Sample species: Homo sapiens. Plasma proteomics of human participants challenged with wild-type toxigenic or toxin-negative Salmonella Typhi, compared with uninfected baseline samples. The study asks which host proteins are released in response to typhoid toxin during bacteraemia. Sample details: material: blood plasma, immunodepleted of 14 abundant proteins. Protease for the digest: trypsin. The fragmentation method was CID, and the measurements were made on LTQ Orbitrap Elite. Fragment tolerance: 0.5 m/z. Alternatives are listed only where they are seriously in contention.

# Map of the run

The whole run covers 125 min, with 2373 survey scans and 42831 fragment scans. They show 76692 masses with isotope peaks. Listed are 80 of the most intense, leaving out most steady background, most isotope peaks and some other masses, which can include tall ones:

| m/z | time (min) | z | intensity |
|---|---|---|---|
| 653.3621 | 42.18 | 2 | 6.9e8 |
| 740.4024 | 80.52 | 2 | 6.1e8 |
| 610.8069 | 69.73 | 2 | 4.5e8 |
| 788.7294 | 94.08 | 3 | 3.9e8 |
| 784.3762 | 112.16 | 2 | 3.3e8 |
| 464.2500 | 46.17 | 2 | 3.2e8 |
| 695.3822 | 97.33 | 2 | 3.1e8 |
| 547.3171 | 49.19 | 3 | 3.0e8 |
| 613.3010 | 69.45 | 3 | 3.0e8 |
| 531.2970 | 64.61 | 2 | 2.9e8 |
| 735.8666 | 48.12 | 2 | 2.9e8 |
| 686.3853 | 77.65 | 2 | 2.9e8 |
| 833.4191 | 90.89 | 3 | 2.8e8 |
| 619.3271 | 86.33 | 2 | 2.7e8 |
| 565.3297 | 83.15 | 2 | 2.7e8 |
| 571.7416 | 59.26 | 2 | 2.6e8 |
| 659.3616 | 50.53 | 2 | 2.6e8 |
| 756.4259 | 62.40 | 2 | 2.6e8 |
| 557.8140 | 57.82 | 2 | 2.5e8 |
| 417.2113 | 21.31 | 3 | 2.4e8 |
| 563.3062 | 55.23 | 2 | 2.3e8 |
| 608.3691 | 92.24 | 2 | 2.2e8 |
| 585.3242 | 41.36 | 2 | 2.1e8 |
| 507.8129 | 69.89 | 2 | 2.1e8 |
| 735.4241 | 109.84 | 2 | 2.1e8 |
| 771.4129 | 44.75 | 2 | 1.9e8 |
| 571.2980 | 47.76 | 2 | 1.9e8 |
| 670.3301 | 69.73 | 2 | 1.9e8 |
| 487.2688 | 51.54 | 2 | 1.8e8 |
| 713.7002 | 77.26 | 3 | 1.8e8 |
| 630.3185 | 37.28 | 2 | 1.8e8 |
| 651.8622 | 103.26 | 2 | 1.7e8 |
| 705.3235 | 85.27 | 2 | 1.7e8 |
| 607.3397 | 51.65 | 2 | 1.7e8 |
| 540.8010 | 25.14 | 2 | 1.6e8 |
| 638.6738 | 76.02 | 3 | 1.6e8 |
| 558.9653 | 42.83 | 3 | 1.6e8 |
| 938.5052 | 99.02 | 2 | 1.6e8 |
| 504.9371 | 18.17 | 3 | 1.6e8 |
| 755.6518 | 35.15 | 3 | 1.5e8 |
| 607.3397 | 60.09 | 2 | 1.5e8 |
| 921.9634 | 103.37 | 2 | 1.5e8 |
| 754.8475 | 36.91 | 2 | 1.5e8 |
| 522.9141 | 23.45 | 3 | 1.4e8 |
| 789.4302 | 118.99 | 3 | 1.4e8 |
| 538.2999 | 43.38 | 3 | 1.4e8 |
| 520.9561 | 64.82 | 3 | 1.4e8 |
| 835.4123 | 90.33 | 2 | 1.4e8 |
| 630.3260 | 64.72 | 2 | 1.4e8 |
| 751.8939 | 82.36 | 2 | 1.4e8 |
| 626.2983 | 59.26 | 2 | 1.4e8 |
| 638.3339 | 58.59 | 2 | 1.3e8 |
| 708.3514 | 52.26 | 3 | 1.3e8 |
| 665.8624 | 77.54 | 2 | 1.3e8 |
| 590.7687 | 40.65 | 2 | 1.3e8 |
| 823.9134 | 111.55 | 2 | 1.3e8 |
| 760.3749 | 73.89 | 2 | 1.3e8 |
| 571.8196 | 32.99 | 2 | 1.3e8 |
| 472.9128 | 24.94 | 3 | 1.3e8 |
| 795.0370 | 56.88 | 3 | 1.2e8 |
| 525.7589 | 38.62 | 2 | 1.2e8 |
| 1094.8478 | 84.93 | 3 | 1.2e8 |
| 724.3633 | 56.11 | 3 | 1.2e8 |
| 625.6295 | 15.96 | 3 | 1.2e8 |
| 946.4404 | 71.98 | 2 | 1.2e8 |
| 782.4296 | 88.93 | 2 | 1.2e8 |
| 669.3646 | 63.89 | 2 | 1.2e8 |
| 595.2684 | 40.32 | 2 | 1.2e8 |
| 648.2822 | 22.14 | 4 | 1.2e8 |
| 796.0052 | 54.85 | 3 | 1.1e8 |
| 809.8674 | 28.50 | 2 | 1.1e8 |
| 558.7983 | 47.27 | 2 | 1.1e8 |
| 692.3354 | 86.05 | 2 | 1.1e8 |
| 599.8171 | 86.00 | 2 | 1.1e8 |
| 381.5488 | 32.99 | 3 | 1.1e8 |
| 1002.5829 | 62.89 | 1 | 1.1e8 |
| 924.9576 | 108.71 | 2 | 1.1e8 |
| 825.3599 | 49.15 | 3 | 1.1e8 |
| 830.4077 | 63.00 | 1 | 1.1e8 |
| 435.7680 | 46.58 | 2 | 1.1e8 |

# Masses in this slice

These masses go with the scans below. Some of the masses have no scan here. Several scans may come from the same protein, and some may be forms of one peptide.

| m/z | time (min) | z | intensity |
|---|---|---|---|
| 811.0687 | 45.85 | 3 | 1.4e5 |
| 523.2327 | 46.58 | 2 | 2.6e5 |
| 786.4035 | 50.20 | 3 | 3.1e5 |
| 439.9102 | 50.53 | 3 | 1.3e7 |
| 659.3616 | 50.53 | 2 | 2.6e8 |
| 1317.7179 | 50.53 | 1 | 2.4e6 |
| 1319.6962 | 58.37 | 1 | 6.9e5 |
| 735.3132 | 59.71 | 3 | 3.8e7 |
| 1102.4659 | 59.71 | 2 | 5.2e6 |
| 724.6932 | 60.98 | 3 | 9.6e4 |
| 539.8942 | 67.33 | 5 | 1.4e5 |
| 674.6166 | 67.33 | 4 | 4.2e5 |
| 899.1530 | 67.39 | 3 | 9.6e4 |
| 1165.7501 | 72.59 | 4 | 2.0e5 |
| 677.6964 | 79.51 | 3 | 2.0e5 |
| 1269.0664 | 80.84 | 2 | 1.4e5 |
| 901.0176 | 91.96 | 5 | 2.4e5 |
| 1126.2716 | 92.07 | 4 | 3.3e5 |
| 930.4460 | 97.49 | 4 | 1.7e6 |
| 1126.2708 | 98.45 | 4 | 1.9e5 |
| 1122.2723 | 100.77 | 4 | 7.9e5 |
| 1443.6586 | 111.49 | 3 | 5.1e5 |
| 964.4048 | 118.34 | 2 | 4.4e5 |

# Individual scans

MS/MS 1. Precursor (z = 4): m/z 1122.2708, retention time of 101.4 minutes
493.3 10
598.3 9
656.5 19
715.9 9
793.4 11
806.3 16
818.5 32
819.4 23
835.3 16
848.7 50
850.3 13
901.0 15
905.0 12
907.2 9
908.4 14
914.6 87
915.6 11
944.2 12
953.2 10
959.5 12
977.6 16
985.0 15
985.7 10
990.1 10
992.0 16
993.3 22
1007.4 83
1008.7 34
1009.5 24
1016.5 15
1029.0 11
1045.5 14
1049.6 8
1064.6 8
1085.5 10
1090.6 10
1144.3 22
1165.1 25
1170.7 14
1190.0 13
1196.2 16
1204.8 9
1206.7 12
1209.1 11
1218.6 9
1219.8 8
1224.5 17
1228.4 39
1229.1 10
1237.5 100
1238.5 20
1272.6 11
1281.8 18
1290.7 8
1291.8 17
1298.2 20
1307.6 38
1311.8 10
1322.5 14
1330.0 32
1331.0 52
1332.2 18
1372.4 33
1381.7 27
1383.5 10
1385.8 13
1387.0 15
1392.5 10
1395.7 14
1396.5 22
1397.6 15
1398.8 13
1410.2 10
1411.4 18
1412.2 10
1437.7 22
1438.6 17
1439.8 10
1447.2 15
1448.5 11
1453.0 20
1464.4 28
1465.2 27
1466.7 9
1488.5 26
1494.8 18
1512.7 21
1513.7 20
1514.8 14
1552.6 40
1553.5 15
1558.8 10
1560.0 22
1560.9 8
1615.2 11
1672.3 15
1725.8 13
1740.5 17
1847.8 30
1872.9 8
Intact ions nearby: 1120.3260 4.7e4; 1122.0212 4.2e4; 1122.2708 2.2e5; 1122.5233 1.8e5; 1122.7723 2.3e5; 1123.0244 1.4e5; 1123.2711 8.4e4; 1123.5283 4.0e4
Annotation: y5 = 493.3, y6 +Y = 656.5, y7 +H = 793.4, y8 +D = 908.4, y12 = 1383.5, y13 +E = 1512.7, y15 +NV = 1725.8, y16 +F = 1872.9, y22^2+ = 1237.5, y23^2+ +W = 1330.0, y24^2+ +M = 1395.7, y25^2+ +H = 1464.4, y33^3+ = 1272.6, b7 = 818.5, b14 = 1558.8, b15^2+ +H = 848.7, b17^2+ +MW = 1007.4, b21^2+ = 1228.4, b23^2+ +GT = 1307.6, b25^2+ +FN = 1437.7, y13 isotope = 1513.7
Best match: RDTANLFPQTSLTLHMWPDTEGTFNVEC(cam)LTTDHYTGGMK isolated at M+1 (outside chance); RDTAN(deam)LFPQTSLTLHMWPDTEGTFNVEC(cam)LTTDHYTGGMK (outside chance); RDTANLFPQ(deam)TSLTLHMWPDTEGTFNVEC(cam)LTTDHYTGGMK (outside chance); RDTANLFPQTSLTLHMWPDTEGTFN(deam)VEC(cam)LTTDHYTGGMK (outside chance)
Source protein: Ceruloplasmin (CP, P00450), if the peptide is right

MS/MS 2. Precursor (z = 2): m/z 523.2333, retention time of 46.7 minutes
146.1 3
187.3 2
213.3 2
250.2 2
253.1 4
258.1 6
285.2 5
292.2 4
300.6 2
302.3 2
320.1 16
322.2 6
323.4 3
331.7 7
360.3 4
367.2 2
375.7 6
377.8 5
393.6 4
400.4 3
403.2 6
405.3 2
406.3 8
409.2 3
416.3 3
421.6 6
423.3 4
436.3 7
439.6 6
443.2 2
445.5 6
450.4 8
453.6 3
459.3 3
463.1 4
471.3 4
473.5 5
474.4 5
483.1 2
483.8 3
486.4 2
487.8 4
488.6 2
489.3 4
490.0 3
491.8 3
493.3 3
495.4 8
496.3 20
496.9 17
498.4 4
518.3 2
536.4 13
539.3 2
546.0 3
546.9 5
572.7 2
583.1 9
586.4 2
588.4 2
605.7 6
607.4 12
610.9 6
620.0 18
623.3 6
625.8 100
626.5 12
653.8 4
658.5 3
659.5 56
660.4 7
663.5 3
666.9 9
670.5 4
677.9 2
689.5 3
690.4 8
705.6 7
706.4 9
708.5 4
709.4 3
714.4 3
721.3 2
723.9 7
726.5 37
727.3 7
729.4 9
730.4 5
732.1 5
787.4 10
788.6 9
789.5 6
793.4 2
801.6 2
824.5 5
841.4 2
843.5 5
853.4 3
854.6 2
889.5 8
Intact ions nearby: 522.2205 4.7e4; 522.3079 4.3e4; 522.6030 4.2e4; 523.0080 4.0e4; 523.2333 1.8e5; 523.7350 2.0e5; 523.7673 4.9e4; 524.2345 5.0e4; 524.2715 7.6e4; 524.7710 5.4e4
Annotation: y2 +FR = 322.2, y3 +T = 423.3, y6 +TDS = 726.5, y7 +Y = 889.5, b2 +(fo)-QY = 320.1, b4 +TD = 536.4, b5 +S = 623.3, y3-H2O = 405.3, y3-NH3 = 406.3, y5-H2O = 607.4, b3-H2O = 403.2, b4-H2O = 518.3, b6-H2O = 706.4, b7-H2O = 853.4, a2 = 292.2
Best match: (fo)-QYTDSTFR (probable)
Source protein: Ceruloplasmin (CP, P00450)

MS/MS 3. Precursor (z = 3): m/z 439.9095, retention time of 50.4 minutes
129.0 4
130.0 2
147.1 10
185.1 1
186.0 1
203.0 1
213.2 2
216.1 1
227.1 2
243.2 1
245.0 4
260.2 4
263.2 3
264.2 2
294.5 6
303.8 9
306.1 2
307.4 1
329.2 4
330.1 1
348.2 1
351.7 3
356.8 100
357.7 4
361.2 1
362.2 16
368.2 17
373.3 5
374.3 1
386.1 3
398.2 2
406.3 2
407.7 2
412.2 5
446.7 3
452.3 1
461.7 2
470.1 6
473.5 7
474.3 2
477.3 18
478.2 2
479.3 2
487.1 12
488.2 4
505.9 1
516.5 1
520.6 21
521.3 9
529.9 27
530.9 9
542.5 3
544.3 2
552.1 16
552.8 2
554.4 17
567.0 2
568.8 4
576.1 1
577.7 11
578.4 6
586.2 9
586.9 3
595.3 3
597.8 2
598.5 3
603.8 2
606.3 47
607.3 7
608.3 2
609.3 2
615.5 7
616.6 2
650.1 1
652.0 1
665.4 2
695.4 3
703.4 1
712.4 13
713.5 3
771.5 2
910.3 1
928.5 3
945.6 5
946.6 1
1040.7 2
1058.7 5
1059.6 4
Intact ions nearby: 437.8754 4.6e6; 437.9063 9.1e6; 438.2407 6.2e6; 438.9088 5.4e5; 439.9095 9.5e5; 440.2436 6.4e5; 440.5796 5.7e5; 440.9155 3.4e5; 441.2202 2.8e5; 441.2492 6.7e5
Annotation: y1 +K = 147.1, y2 +L = 260.2, y3 +L = 373.3, y6^2+ +PSR = 356.8, b5 = 477.3, b7^2+ +QP = 351.7, b9 +SR = 945.6, b10 +L = 1058.7, b10^2+ = 529.9, b11^2+ +L = 586.2, y5-H2O = 598.5, a4 = 362.2, b10-NH3^2+ or b10-H2O^2+ = 521.3, b11-H2O^2+ or b11-NH3^2+ = 577.7, y3 isotope = 374.3, b5 isotope = 478.2, b9 isotope = 946.6
Best match: SSQSSQPSRLLK (secure)
Source protein: Zinc finger MYM-type protein 6 (ZMYM6, O95789)

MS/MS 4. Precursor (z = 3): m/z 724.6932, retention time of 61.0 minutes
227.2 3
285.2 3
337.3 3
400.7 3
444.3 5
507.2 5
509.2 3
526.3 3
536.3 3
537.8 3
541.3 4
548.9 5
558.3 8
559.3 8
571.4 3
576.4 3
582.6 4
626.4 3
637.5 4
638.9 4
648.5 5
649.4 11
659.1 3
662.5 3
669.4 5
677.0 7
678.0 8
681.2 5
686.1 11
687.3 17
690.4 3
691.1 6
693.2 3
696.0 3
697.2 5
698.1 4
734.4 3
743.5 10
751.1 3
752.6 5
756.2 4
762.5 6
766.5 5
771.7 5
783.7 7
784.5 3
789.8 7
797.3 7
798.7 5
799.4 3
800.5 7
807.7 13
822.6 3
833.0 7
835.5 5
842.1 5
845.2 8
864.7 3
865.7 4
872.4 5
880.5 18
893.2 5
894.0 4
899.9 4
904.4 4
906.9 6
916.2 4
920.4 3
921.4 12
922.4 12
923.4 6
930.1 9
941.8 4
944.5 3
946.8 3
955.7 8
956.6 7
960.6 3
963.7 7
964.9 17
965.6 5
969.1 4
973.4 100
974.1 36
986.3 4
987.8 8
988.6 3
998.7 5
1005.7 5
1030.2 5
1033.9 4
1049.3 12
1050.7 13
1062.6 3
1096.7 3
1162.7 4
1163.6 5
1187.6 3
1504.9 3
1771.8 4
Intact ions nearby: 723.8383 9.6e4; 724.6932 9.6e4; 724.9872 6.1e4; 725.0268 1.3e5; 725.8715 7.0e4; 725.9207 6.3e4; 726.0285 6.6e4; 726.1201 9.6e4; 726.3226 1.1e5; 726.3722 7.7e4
Annotation: y4 = 444.3, y5 +N(deam) = 559.3, y6 +Q = 687.3, y7 +L = 800.5, y15^2+ = 880.5, y16^2+ +V = 930.1, y17^2+ +S = 973.4, y17^3+ = 649.4, y18^2+ +I = 1030.2, b2 +LI = 227.2, b10 = 1096.7, b13^2+ +IYL = 743.5, b14^2+ +Q = 807.7, y5-H2O = 541.3, b12-H2O^2+ = 678.0, y17-H2O^2+ or y17-NH3^2+ = 964.9
Best match: LISVDTEHSNIYLQN(deam)GPDR (favoured); LISVDTEHSNIYLQ(deam)NGPDR (outside chance)
Source protein: Ceruloplasmin (CP, P00450)

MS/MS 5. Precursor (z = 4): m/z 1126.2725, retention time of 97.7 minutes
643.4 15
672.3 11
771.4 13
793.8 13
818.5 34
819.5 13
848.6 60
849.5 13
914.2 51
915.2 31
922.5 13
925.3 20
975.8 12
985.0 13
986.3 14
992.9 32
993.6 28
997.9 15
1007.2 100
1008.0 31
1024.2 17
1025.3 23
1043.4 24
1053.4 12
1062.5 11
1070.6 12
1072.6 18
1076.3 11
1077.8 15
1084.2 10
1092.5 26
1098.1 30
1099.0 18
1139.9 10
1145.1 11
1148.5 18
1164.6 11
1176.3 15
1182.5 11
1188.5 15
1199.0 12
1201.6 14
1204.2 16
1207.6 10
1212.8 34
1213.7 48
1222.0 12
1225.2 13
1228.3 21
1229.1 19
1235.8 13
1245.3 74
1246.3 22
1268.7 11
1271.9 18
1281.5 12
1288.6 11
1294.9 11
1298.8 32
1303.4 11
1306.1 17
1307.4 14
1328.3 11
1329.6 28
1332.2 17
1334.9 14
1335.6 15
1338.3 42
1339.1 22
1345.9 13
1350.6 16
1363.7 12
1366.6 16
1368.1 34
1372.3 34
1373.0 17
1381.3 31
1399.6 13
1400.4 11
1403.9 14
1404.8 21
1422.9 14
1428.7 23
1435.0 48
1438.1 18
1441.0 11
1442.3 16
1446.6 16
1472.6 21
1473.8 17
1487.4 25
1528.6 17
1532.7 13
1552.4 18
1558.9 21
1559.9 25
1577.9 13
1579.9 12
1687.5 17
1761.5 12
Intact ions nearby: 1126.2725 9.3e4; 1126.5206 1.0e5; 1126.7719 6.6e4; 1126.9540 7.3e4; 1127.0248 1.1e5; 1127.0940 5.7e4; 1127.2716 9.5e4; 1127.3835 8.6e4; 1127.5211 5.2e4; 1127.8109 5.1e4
Annotation: y6 = 672.3, y9 +TDH = 1025.3, y12 +C(cam)LT = 1399.6, y22^2+ = 1245.3, y23^2+ +W = 1338.3, b7 = 818.5, b9 +PQ = 1043.4, b14 = 1558.9, b15^2+ +H = 848.6, b16^2+ +M = 914.2, b17^2+ +W = 1007.2, b21^2+ = 1228.3, b26^2+ = 1487.4, y13 or y26^2+ = 1528.6, b7 isotope = 819.5, y12 isotope = 1400.4, b14 isotope = 1559.9
Best match: RDTANLFPQTSLTLHMWPDTEGTFNVEC(cam)LTTDHYTGGM(ox)K isolated at M+1 (favoured); RDTANLFPQTSLTLHMWPDTEGTFN(deam)VEC(cam)LTTDHYTGGM(ox)K (outside chance)
Source protein: Ceruloplasmin (CP, P00450)

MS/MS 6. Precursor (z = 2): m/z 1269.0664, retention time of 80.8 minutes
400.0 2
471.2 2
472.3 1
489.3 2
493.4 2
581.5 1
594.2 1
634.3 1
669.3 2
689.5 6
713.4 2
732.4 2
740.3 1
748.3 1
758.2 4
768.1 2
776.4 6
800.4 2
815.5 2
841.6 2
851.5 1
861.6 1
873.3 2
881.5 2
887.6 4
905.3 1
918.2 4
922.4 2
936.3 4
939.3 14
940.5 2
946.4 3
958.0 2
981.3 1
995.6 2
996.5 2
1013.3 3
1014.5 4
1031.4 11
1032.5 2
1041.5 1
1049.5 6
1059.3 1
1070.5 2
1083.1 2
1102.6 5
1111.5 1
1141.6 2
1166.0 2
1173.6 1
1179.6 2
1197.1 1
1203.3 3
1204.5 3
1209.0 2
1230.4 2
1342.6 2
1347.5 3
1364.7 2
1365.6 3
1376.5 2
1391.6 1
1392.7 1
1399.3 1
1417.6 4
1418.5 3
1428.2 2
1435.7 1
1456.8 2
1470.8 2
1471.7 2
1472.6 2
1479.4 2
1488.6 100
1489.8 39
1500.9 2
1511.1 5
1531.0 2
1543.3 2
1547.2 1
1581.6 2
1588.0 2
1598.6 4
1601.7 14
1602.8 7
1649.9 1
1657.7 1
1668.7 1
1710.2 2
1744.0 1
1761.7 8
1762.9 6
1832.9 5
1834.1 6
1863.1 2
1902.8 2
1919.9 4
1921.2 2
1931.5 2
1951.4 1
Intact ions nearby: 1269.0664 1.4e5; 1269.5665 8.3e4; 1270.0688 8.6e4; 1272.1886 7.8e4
Annotation: y6 = 689.5, y8 +YS = 939.3, y9 +Y = 1102.6, y12 +PW(diox)A = 1488.6, y13 +I = 1601.7, y14^2+ +C(cam) = 881.5, y15 +A = 1832.9, y16 +S = 1919.9, b10 = 936.3, b11 +I = 1049.5, b15 = 1598.6, y12-H2O = 1470.8, y12-NH3 = 1471.7, b9-H2O = 758.2, b10-H2O = 918.2, b11-H2O = 1031.4, b14-H2O = 1417.6, y8 isotope = 940.5, b11-H2O isotope = 1032.5, b14-H2O isotope = 1418.5, y12-NH3 isotope = 1472.6, y12 isotope = 1489.8, y13 isotope = 1602.8, y15 isotope = 1834.1
Best match: SGAGTEDSAC(cam)IPW(diox)AYYSTVDQVK (probable)
Source protein: Ceruloplasmin (CP, P00450)

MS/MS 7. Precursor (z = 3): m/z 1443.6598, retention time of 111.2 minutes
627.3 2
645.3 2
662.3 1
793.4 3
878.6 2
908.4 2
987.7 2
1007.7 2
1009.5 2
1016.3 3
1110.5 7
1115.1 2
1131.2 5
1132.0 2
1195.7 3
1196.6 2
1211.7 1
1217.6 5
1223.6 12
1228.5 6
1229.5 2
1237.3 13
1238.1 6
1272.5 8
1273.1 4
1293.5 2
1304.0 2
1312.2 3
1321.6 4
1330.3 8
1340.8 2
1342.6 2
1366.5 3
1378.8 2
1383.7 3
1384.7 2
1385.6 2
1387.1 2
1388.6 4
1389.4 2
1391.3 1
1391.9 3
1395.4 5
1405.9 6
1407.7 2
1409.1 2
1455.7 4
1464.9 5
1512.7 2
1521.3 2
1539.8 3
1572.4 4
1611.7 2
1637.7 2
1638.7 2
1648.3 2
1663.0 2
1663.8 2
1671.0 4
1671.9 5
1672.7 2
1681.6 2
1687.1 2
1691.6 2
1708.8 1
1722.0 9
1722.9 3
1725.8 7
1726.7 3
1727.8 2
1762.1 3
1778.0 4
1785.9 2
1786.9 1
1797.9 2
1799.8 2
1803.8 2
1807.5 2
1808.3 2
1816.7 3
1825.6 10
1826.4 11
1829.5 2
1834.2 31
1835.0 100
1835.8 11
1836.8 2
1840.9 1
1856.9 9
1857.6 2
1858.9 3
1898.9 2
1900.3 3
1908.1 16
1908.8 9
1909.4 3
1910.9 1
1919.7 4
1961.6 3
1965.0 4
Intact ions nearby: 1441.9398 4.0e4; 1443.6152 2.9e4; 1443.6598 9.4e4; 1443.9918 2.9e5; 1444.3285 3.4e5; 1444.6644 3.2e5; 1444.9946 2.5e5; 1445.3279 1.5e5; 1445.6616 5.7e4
Annotation: y7 = 793.4, y8 +D = 908.4, y9 +T = 1009.5, y10 +T = 1110.5, y11 +L = 1223.6, y12 +C(cam) = 1383.7, y15 +NVE = 1725.8, y20^2+ = 1131.2, y22^2+ +PD = 1237.3, y23^2+ +W = 1330.3, y30^2+ = 1722.0, y32^2+ +PQ = 1834.2, y33^2+ +F = 1908.1, y33^3+ = 1272.5, b14 = 1539.8, b15 +M = 1671.0, b16 +W = 1856.9, y32-H2O^2+ = 1825.6, y33-H2O^2+ = 1898.9, y15 isotope = 1726.7
Best match: DTANLFPQTSLTLHMWPDTEGTFNVEC(cam)LTTDHYTGGMK (secure)
Source protein: Ceruloplasmin (CP, P00450)

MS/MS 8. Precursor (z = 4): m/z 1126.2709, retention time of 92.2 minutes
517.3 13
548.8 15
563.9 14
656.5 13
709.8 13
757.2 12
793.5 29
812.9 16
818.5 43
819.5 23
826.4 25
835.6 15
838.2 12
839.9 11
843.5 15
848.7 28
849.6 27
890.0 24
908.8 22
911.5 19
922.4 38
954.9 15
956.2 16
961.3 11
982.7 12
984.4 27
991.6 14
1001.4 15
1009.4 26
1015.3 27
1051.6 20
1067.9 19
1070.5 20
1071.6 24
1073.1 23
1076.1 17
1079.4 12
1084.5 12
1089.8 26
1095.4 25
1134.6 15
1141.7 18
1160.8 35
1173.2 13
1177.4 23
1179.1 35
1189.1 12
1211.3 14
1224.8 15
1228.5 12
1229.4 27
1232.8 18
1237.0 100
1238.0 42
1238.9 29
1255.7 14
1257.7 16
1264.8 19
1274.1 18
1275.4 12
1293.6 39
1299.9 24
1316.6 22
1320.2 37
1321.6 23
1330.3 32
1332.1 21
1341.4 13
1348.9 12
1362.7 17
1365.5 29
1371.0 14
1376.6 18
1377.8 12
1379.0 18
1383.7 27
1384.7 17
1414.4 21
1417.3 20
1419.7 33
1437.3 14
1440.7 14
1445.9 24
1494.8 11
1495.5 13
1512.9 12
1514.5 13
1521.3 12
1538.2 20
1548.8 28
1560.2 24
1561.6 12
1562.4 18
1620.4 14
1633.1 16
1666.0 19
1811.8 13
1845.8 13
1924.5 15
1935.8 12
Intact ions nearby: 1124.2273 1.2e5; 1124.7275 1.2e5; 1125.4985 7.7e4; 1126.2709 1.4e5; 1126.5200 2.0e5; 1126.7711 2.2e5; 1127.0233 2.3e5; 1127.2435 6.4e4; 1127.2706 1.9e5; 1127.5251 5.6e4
Annotation: y6 = 656.5, y7 +H = 793.5, y9 +TD = 1009.4, y12 +C(cam)LT = 1383.7, y23^2+ = 1330.3, b7 = 818.5, b15^2+ = 848.7, b16^2+ +M(ox) = 922.4, b17^2+ +W = 1015.3, b22^2+ = 1264.8, b26^2+ = 1495.5, y13-H2O = 1494.8, b22-H2O^2+ = 1255.7, y22^2+ or b32^3+ = 1237.0, b13 or b25^2+ = 1445.9, b7 isotope = 819.5, y12 isotope = 1384.7
Best match: RDTANLFPQTSLTLHM(ox)WPDTEGTFNVEC(cam)LTTDHYTGGMK isolated at M+1 (favoured)
Source protein: Ceruloplasmin (CP, P00450), if the peptide is right

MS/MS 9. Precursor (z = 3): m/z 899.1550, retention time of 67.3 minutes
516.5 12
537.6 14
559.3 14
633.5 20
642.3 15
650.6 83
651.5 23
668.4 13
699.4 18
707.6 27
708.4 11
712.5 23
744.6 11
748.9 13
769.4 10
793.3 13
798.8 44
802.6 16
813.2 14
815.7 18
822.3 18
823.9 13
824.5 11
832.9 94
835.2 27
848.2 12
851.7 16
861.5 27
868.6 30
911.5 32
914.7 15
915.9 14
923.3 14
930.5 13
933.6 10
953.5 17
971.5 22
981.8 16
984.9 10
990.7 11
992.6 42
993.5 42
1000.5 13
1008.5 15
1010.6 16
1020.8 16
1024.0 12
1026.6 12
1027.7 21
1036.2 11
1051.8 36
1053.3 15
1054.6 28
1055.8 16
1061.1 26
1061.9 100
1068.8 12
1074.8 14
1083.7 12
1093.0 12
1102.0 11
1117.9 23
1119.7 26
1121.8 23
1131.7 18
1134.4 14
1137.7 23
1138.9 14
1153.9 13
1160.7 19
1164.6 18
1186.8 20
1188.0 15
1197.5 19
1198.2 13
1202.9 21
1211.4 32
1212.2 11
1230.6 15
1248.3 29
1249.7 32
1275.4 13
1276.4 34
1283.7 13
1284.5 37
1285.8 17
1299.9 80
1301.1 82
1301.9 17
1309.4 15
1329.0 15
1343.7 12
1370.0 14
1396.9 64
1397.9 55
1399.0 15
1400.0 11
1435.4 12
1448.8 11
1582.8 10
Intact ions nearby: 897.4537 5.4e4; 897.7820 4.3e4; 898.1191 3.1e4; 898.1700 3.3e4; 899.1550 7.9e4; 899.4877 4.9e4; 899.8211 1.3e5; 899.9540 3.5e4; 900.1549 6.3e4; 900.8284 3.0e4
Annotation: y4 = 516.5, y6 +ID = 744.6, y7 +A = 815.7, y9 +C(cam)V = 1074.8, y10 +Q = 1202.9, y11 +P = 1299.9, y11^2+ = 650.6, y17^2+ = 992.6, y18^2+ +H = 1061.1, y19^2+ +I = 1117.9, y20^3+ +C(cam) = 798.8, y21^2+ +T = 1248.3, y21^3+ = 832.9, b6 = 712.5, b7 +G = 769.4, b8 +V = 868.6, b9 +W = 1054.6, b11 +TQ = 1283.7, b12 +L = 1396.9, b21^2+ = 1211.4, b22^2+ +K = 1275.4, y8 or y15^2+ = 914.7, b12 isotope = 1397.9
Best match: SITC(cam)IHGVWTQLPQC(cam)VAIDKLKK (secure)
Source protein: Complement factor H (CFH, P08603)

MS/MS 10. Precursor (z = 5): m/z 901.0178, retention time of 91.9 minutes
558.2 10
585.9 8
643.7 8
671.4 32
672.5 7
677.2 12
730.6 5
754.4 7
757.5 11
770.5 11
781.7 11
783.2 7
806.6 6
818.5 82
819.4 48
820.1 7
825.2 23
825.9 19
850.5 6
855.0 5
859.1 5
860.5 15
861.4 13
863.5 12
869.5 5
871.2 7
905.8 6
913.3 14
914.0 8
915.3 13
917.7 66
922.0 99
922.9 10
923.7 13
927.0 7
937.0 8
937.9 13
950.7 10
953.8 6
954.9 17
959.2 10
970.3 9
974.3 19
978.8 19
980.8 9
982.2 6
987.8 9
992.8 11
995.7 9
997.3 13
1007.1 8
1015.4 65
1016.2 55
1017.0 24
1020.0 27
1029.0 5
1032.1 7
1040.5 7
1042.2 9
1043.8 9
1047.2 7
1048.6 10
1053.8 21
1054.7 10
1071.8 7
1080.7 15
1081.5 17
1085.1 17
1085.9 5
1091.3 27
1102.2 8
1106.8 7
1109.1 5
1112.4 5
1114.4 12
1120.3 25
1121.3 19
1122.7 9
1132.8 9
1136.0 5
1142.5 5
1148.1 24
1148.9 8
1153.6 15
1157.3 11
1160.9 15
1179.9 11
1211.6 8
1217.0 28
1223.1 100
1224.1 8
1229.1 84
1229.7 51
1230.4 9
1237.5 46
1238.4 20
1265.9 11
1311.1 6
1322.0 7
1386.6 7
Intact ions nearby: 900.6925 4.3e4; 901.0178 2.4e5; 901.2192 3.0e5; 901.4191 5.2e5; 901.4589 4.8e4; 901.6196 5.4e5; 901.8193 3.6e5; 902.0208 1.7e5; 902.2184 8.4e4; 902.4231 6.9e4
Annotation: y19^2+ = 1080.7, y22^2+ +PDT = 1237.5, b5 = 558.2, b6 +L = 671.4, b7 +F = 818.5, b16^2+ = 922.0, b17^2+ +W = 1015.4, b6 isotope = 672.5, b7 isotope = 819.4
Best match: RDTANLFPQTSLTLHM(ox)WPDTEGTFNVEC(cam)LTTDHYTGGMK (secure)
Source protein: Ceruloplasmin (CP, P00450)

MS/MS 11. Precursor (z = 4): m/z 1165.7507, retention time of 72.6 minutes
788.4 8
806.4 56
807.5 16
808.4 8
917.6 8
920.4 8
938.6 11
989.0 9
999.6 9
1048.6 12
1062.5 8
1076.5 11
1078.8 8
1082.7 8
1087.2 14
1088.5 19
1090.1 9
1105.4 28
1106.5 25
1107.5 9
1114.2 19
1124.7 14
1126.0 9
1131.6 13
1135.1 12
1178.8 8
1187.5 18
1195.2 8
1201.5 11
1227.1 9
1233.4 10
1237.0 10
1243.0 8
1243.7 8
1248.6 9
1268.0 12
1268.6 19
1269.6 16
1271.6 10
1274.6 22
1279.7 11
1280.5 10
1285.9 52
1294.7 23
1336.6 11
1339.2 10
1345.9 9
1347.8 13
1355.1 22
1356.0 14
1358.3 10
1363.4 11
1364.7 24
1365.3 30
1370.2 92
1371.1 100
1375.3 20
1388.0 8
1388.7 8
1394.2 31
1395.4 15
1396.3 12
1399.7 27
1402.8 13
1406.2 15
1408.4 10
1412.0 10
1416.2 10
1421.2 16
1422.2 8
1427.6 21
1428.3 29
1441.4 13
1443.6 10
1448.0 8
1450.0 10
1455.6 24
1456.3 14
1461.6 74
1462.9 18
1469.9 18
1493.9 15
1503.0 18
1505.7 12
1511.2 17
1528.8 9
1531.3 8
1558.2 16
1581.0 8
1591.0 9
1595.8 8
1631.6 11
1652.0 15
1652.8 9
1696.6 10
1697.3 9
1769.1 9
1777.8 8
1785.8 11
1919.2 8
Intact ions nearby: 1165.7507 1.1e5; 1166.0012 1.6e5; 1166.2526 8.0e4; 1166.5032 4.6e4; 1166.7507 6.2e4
Annotation: y7 = 806.4, y9 +NQ = 1048.6, y10 +G = 1105.4, y11 +Y = 1268.6, y12 +M = 1399.7, y35^3+ = 1370.2, b17^2+ = 999.6, b24^2+ = 1406.2, y7-H2O = 788.4, b10-H2O or y10-NH3 = 1088.5, b26^2+ or y13-H2O = 1528.8, y7 isotope = 807.5, y11 isotope = 1269.6
Best match: MFTTAPDQVDKEDEDFQESNKMHSMNGFMYGNQPGLTMC(cam)K isolated at M+1 (favoured); MFTTAPDQVDKEDEDFQESNKMHSMN(deam)GFMYGNQPGLTMC(cam)K (outside chance)
Source protein: Ceruloplasmin (CP, P00450)

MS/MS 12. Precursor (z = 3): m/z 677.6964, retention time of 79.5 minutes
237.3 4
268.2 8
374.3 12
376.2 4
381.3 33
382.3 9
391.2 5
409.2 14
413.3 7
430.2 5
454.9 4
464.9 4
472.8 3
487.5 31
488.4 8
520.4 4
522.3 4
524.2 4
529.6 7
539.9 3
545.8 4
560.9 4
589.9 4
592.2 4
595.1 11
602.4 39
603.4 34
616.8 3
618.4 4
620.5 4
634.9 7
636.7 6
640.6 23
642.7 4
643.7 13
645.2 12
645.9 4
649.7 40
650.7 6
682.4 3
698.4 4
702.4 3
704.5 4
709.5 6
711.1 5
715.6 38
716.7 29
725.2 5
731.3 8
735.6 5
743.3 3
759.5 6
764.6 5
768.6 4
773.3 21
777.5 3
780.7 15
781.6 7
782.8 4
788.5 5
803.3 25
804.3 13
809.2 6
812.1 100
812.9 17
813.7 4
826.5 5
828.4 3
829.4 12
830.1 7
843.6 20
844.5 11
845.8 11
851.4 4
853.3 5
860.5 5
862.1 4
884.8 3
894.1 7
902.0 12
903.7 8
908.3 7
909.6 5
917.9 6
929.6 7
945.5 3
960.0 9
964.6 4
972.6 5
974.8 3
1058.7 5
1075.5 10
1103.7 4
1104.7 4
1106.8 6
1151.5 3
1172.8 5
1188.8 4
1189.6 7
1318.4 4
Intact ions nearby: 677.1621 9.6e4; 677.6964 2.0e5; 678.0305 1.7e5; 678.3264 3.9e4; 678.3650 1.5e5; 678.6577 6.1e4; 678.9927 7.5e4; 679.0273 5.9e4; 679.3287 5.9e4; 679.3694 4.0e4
Annotation: no assignments
Best match: unknown

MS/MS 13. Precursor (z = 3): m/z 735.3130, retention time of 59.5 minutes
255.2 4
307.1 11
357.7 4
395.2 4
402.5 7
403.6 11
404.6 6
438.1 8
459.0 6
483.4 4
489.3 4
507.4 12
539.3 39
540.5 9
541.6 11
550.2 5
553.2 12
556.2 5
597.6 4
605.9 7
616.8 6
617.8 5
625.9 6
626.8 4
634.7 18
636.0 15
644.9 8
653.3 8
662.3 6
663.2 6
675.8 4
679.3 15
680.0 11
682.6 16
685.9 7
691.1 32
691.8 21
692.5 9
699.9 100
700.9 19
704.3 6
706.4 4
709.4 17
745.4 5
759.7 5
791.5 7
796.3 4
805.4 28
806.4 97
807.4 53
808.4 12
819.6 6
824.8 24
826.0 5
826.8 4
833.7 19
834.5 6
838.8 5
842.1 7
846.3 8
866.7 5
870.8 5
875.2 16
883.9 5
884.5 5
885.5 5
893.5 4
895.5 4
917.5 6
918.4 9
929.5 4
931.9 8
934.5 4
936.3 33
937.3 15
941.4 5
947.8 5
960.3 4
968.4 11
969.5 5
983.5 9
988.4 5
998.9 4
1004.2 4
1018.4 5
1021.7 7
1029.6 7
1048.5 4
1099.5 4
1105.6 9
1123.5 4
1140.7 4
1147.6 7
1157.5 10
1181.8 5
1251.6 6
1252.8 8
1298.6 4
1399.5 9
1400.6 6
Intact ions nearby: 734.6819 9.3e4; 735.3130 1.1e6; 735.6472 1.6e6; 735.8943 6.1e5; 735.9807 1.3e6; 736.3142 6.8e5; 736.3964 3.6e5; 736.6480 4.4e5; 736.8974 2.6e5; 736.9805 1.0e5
Annotation: y2 +C(cam)K = 307.1, y3 +M = 438.1, y4 +T = 539.3, y6 +GL = 709.4, y7 +P = 806.4, y8 +Q = 934.5, y9 +N = 1048.5, y10 +G = 1105.6, y10^2+ = 553.2, y11^2+ +Y = 634.7, y12 +M = 1399.5, y17^2+ = 968.4, b7 = 805.4, b8 +M = 936.3, b9 +Y = 1099.5, b9^2+ = 550.2, b11^2+ +GN = 636.0, b12^2+ +Q = 699.9, b15^2+ +PGL = 833.7, b16^2+ +T = 883.9, b18^2+ +MC(cam) = 1029.6, y8-NH3 = 917.5, b8-H2O = 918.4, b12-H2O^2+ = 691.1, b16-H2O^2+ = 875.2, b7^2+ or y7^2+ = 403.6, b15-NH3^2+ or b15-H2O^2+ = 824.8, y7 isotope = 807.4, b8 isotope = 937.3, y12 isotope = 1400.6
Best match: MHSMNGFMYGNQPGLTMC(cam)K (secure)
Source protein: Ceruloplasmin (CP, P00450)

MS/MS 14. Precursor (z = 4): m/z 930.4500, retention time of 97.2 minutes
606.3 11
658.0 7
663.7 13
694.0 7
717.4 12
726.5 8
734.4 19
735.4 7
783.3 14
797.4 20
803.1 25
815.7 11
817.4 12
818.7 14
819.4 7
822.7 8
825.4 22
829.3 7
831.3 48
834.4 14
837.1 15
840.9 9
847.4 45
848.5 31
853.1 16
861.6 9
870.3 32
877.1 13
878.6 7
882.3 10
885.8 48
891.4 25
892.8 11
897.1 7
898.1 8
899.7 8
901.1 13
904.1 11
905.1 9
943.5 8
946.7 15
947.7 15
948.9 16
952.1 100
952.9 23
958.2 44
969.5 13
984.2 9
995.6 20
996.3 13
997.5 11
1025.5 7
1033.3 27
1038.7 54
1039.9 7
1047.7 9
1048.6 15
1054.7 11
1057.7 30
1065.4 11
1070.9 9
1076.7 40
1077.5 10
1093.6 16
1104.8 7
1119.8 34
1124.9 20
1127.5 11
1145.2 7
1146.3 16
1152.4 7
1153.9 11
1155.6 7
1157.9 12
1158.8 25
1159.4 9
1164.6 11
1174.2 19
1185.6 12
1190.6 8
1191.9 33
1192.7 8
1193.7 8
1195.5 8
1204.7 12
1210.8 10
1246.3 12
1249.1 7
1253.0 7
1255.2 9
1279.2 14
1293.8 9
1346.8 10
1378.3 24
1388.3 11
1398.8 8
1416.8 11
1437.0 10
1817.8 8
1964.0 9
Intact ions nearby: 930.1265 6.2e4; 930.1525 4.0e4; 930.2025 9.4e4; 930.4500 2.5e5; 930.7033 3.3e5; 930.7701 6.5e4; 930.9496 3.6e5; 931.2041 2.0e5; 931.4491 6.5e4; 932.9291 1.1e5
Annotation: y5 = 606.3, y6 +Q = 734.4, y7 +L = 847.4, y8 +V = 946.7, y9 +T = 1047.7, y10 +Y = 1210.8, y16^2+ = 901.1, y17^2+ +H = 969.5, y20^2+ +DHI = 1152.4, y30^3+ = 1174.2, b11^2+ = 658.0, b14^2+ +TDH = 834.4, b20^2+ = 1153.9, b25^3+ = 958.2, b27^3+ +LQ = 1038.7, b28^3+ +N = 1076.7, b30^3+ +ED = 1157.9, y6-NH3 = 717.4, y14^2+ or b22^3+ = 837.1, b23^3+ or b15^2+ = 891.4, y6 isotope = 735.4, y7 isotope = 848.5
Best match: TPGIWLLHC(cam)HVTDHIHAGMETTYTVLQNEDTK isolated at M+1 (outside chance)
Source protein: Ceruloplasmin (CP, P00450), if the peptide is right

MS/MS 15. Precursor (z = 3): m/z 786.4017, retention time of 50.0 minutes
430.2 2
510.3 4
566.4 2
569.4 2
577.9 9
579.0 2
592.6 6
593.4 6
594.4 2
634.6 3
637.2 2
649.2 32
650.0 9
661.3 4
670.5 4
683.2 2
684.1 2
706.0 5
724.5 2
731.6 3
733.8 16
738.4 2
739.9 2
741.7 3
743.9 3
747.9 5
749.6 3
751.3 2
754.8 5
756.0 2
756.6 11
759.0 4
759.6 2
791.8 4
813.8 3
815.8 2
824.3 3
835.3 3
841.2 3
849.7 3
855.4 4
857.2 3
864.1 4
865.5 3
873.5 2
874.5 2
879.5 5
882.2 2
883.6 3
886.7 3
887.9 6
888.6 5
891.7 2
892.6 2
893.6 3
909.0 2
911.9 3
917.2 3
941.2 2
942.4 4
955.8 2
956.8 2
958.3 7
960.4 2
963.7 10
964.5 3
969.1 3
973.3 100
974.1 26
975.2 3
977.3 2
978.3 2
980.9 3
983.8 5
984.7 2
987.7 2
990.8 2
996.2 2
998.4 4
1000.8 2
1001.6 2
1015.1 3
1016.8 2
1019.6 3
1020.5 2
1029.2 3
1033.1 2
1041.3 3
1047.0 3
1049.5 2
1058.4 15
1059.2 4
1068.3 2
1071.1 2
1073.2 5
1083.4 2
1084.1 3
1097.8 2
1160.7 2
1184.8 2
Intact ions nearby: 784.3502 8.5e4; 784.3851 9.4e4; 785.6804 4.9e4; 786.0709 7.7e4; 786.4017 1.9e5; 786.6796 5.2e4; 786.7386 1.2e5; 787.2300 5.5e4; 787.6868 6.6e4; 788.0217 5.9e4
Annotation: no assignments
Best match: unidentified

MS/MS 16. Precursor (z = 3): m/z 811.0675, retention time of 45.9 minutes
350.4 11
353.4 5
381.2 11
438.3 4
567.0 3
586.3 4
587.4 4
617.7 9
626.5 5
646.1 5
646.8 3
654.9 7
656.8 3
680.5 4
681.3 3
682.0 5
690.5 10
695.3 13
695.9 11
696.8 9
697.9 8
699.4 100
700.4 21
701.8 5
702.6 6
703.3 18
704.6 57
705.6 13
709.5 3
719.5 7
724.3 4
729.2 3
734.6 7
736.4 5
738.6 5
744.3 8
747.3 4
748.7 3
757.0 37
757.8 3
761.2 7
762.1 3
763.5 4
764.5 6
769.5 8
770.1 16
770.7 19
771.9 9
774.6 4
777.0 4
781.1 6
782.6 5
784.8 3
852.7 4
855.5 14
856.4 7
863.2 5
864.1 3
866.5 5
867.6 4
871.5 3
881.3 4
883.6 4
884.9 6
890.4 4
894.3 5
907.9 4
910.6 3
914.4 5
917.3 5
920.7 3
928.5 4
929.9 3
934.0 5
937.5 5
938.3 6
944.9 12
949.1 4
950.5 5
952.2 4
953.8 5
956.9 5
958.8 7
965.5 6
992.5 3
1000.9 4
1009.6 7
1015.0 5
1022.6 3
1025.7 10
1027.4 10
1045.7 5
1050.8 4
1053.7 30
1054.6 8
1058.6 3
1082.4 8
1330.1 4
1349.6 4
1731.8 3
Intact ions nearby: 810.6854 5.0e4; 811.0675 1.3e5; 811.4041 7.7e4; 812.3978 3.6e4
Annotation: y8 = 890.4, y19^2+ = 1025.7, y20^2+ +G = 1053.7, y20^3+ = 703.3, b7 = 699.4, b7^2+ = 350.4, b9 +SQ = 914.4, b7 isotope = 700.4
Best match: KPVGSETSQAKGEKNGM(diox)TFSSTK (outside chance); AQRLNQNLAPAGM(ox)INSHSYSSR (outside chance)
Source protein: Coiled-coil domain-containing protein 66 (CCDC66, A2RUB6), if the peptide is right

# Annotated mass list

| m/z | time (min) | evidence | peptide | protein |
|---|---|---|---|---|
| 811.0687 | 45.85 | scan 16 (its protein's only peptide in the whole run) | KPVGSETSQAKGEKNGM(diox)TFSSTK (only a guess) | CCDC66, if the peptide is right (rests on one peptide) |
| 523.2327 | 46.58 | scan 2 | (fo)-QYTDSTFR | CP |
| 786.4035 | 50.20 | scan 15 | unlabelled | - |
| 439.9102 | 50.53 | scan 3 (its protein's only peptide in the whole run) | SSQSSQPSRLLK | ZMYM6 (rests on one peptide) |
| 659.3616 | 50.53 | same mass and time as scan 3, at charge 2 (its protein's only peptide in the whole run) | SSQSSQPSRLLK | ZMYM6 (rests on one peptide) |
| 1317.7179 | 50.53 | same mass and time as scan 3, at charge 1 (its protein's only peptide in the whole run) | SSQSSQPSRLLK | ZMYM6 (rests on one peptide) |
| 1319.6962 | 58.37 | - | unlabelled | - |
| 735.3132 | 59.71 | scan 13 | MHSMNGFMYGNQPGLTMC(cam)K | CP |
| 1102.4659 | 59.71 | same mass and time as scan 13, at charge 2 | MHSMNGFMYGNQPGLTMC(cam)K | CP |
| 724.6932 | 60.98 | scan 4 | LISVDTEHSNIYLQN(deam)GPDR (site uncertain) | CP |
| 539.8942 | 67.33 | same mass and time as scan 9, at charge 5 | SITC(cam)IHGVWTQLPQC(cam)VAIDKLKK | CFH |
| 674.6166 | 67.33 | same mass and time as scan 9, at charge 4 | SITC(cam)IHGVWTQLPQC(cam)VAIDKLKK | CFH |
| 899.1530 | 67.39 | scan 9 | SITC(cam)IHGVWTQLPQC(cam)VAIDKLKK | CFH |
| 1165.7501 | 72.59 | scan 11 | MFTTAPDQVDKEDEDFQESNKMHSMNGFMYGNQPGLTMC(cam)K isolated at M+1 (modification uncertain) | CP |
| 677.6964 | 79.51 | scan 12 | unlabelled | - |
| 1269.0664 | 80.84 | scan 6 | SGAGTEDSAC(cam)IPW(diox)AYYSTVDQVK | CP |
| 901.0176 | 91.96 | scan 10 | RDTANLFPQTSLTLHM(ox)WPDTEGTFNVEC(cam)LTTDHYTGGMK | CP |
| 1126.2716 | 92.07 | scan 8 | RDTANLFPQTSLTLHM(ox)WPDTEGTFNVEC(cam)LTTDHYTGGMK isolated at M+1 (uncertain) | CP, if the peptide is right |
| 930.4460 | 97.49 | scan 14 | TPGIWLLHC(cam)HVTDHIHAGMETTYTVLQNEDTK isolated at M+1 (only a guess) | CP, if the peptide is right |
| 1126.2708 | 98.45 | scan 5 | RDTANLFPQTSLTLHMWPDTEGTFNVEC(cam)LTTDHYTGGM(ox)K isolated at M+1 (modification uncertain) | CP |
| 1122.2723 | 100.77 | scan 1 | RDTANLFPQTSLTLHMWPDTEGTFNVEC(cam)LTTDHYTGGMK isolated at M+1 (only a guess) | CP, if the peptide is right |
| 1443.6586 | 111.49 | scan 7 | DTANLFPQTSLTLHMWPDTEGTFNVEC(cam)LTTDHYTGGMK | CP |
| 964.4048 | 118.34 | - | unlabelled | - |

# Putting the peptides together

- Scans 2, 4, 5, 6, 7, 10, 11 and 13: 7 peptides of Ceruloplasmin (CP, P00450). These scans cover residues 44-62, 599-638, 672-710, 786-793 and 865-887 of its 1065 residues. Scans 1, 8 and 14 may belong here too.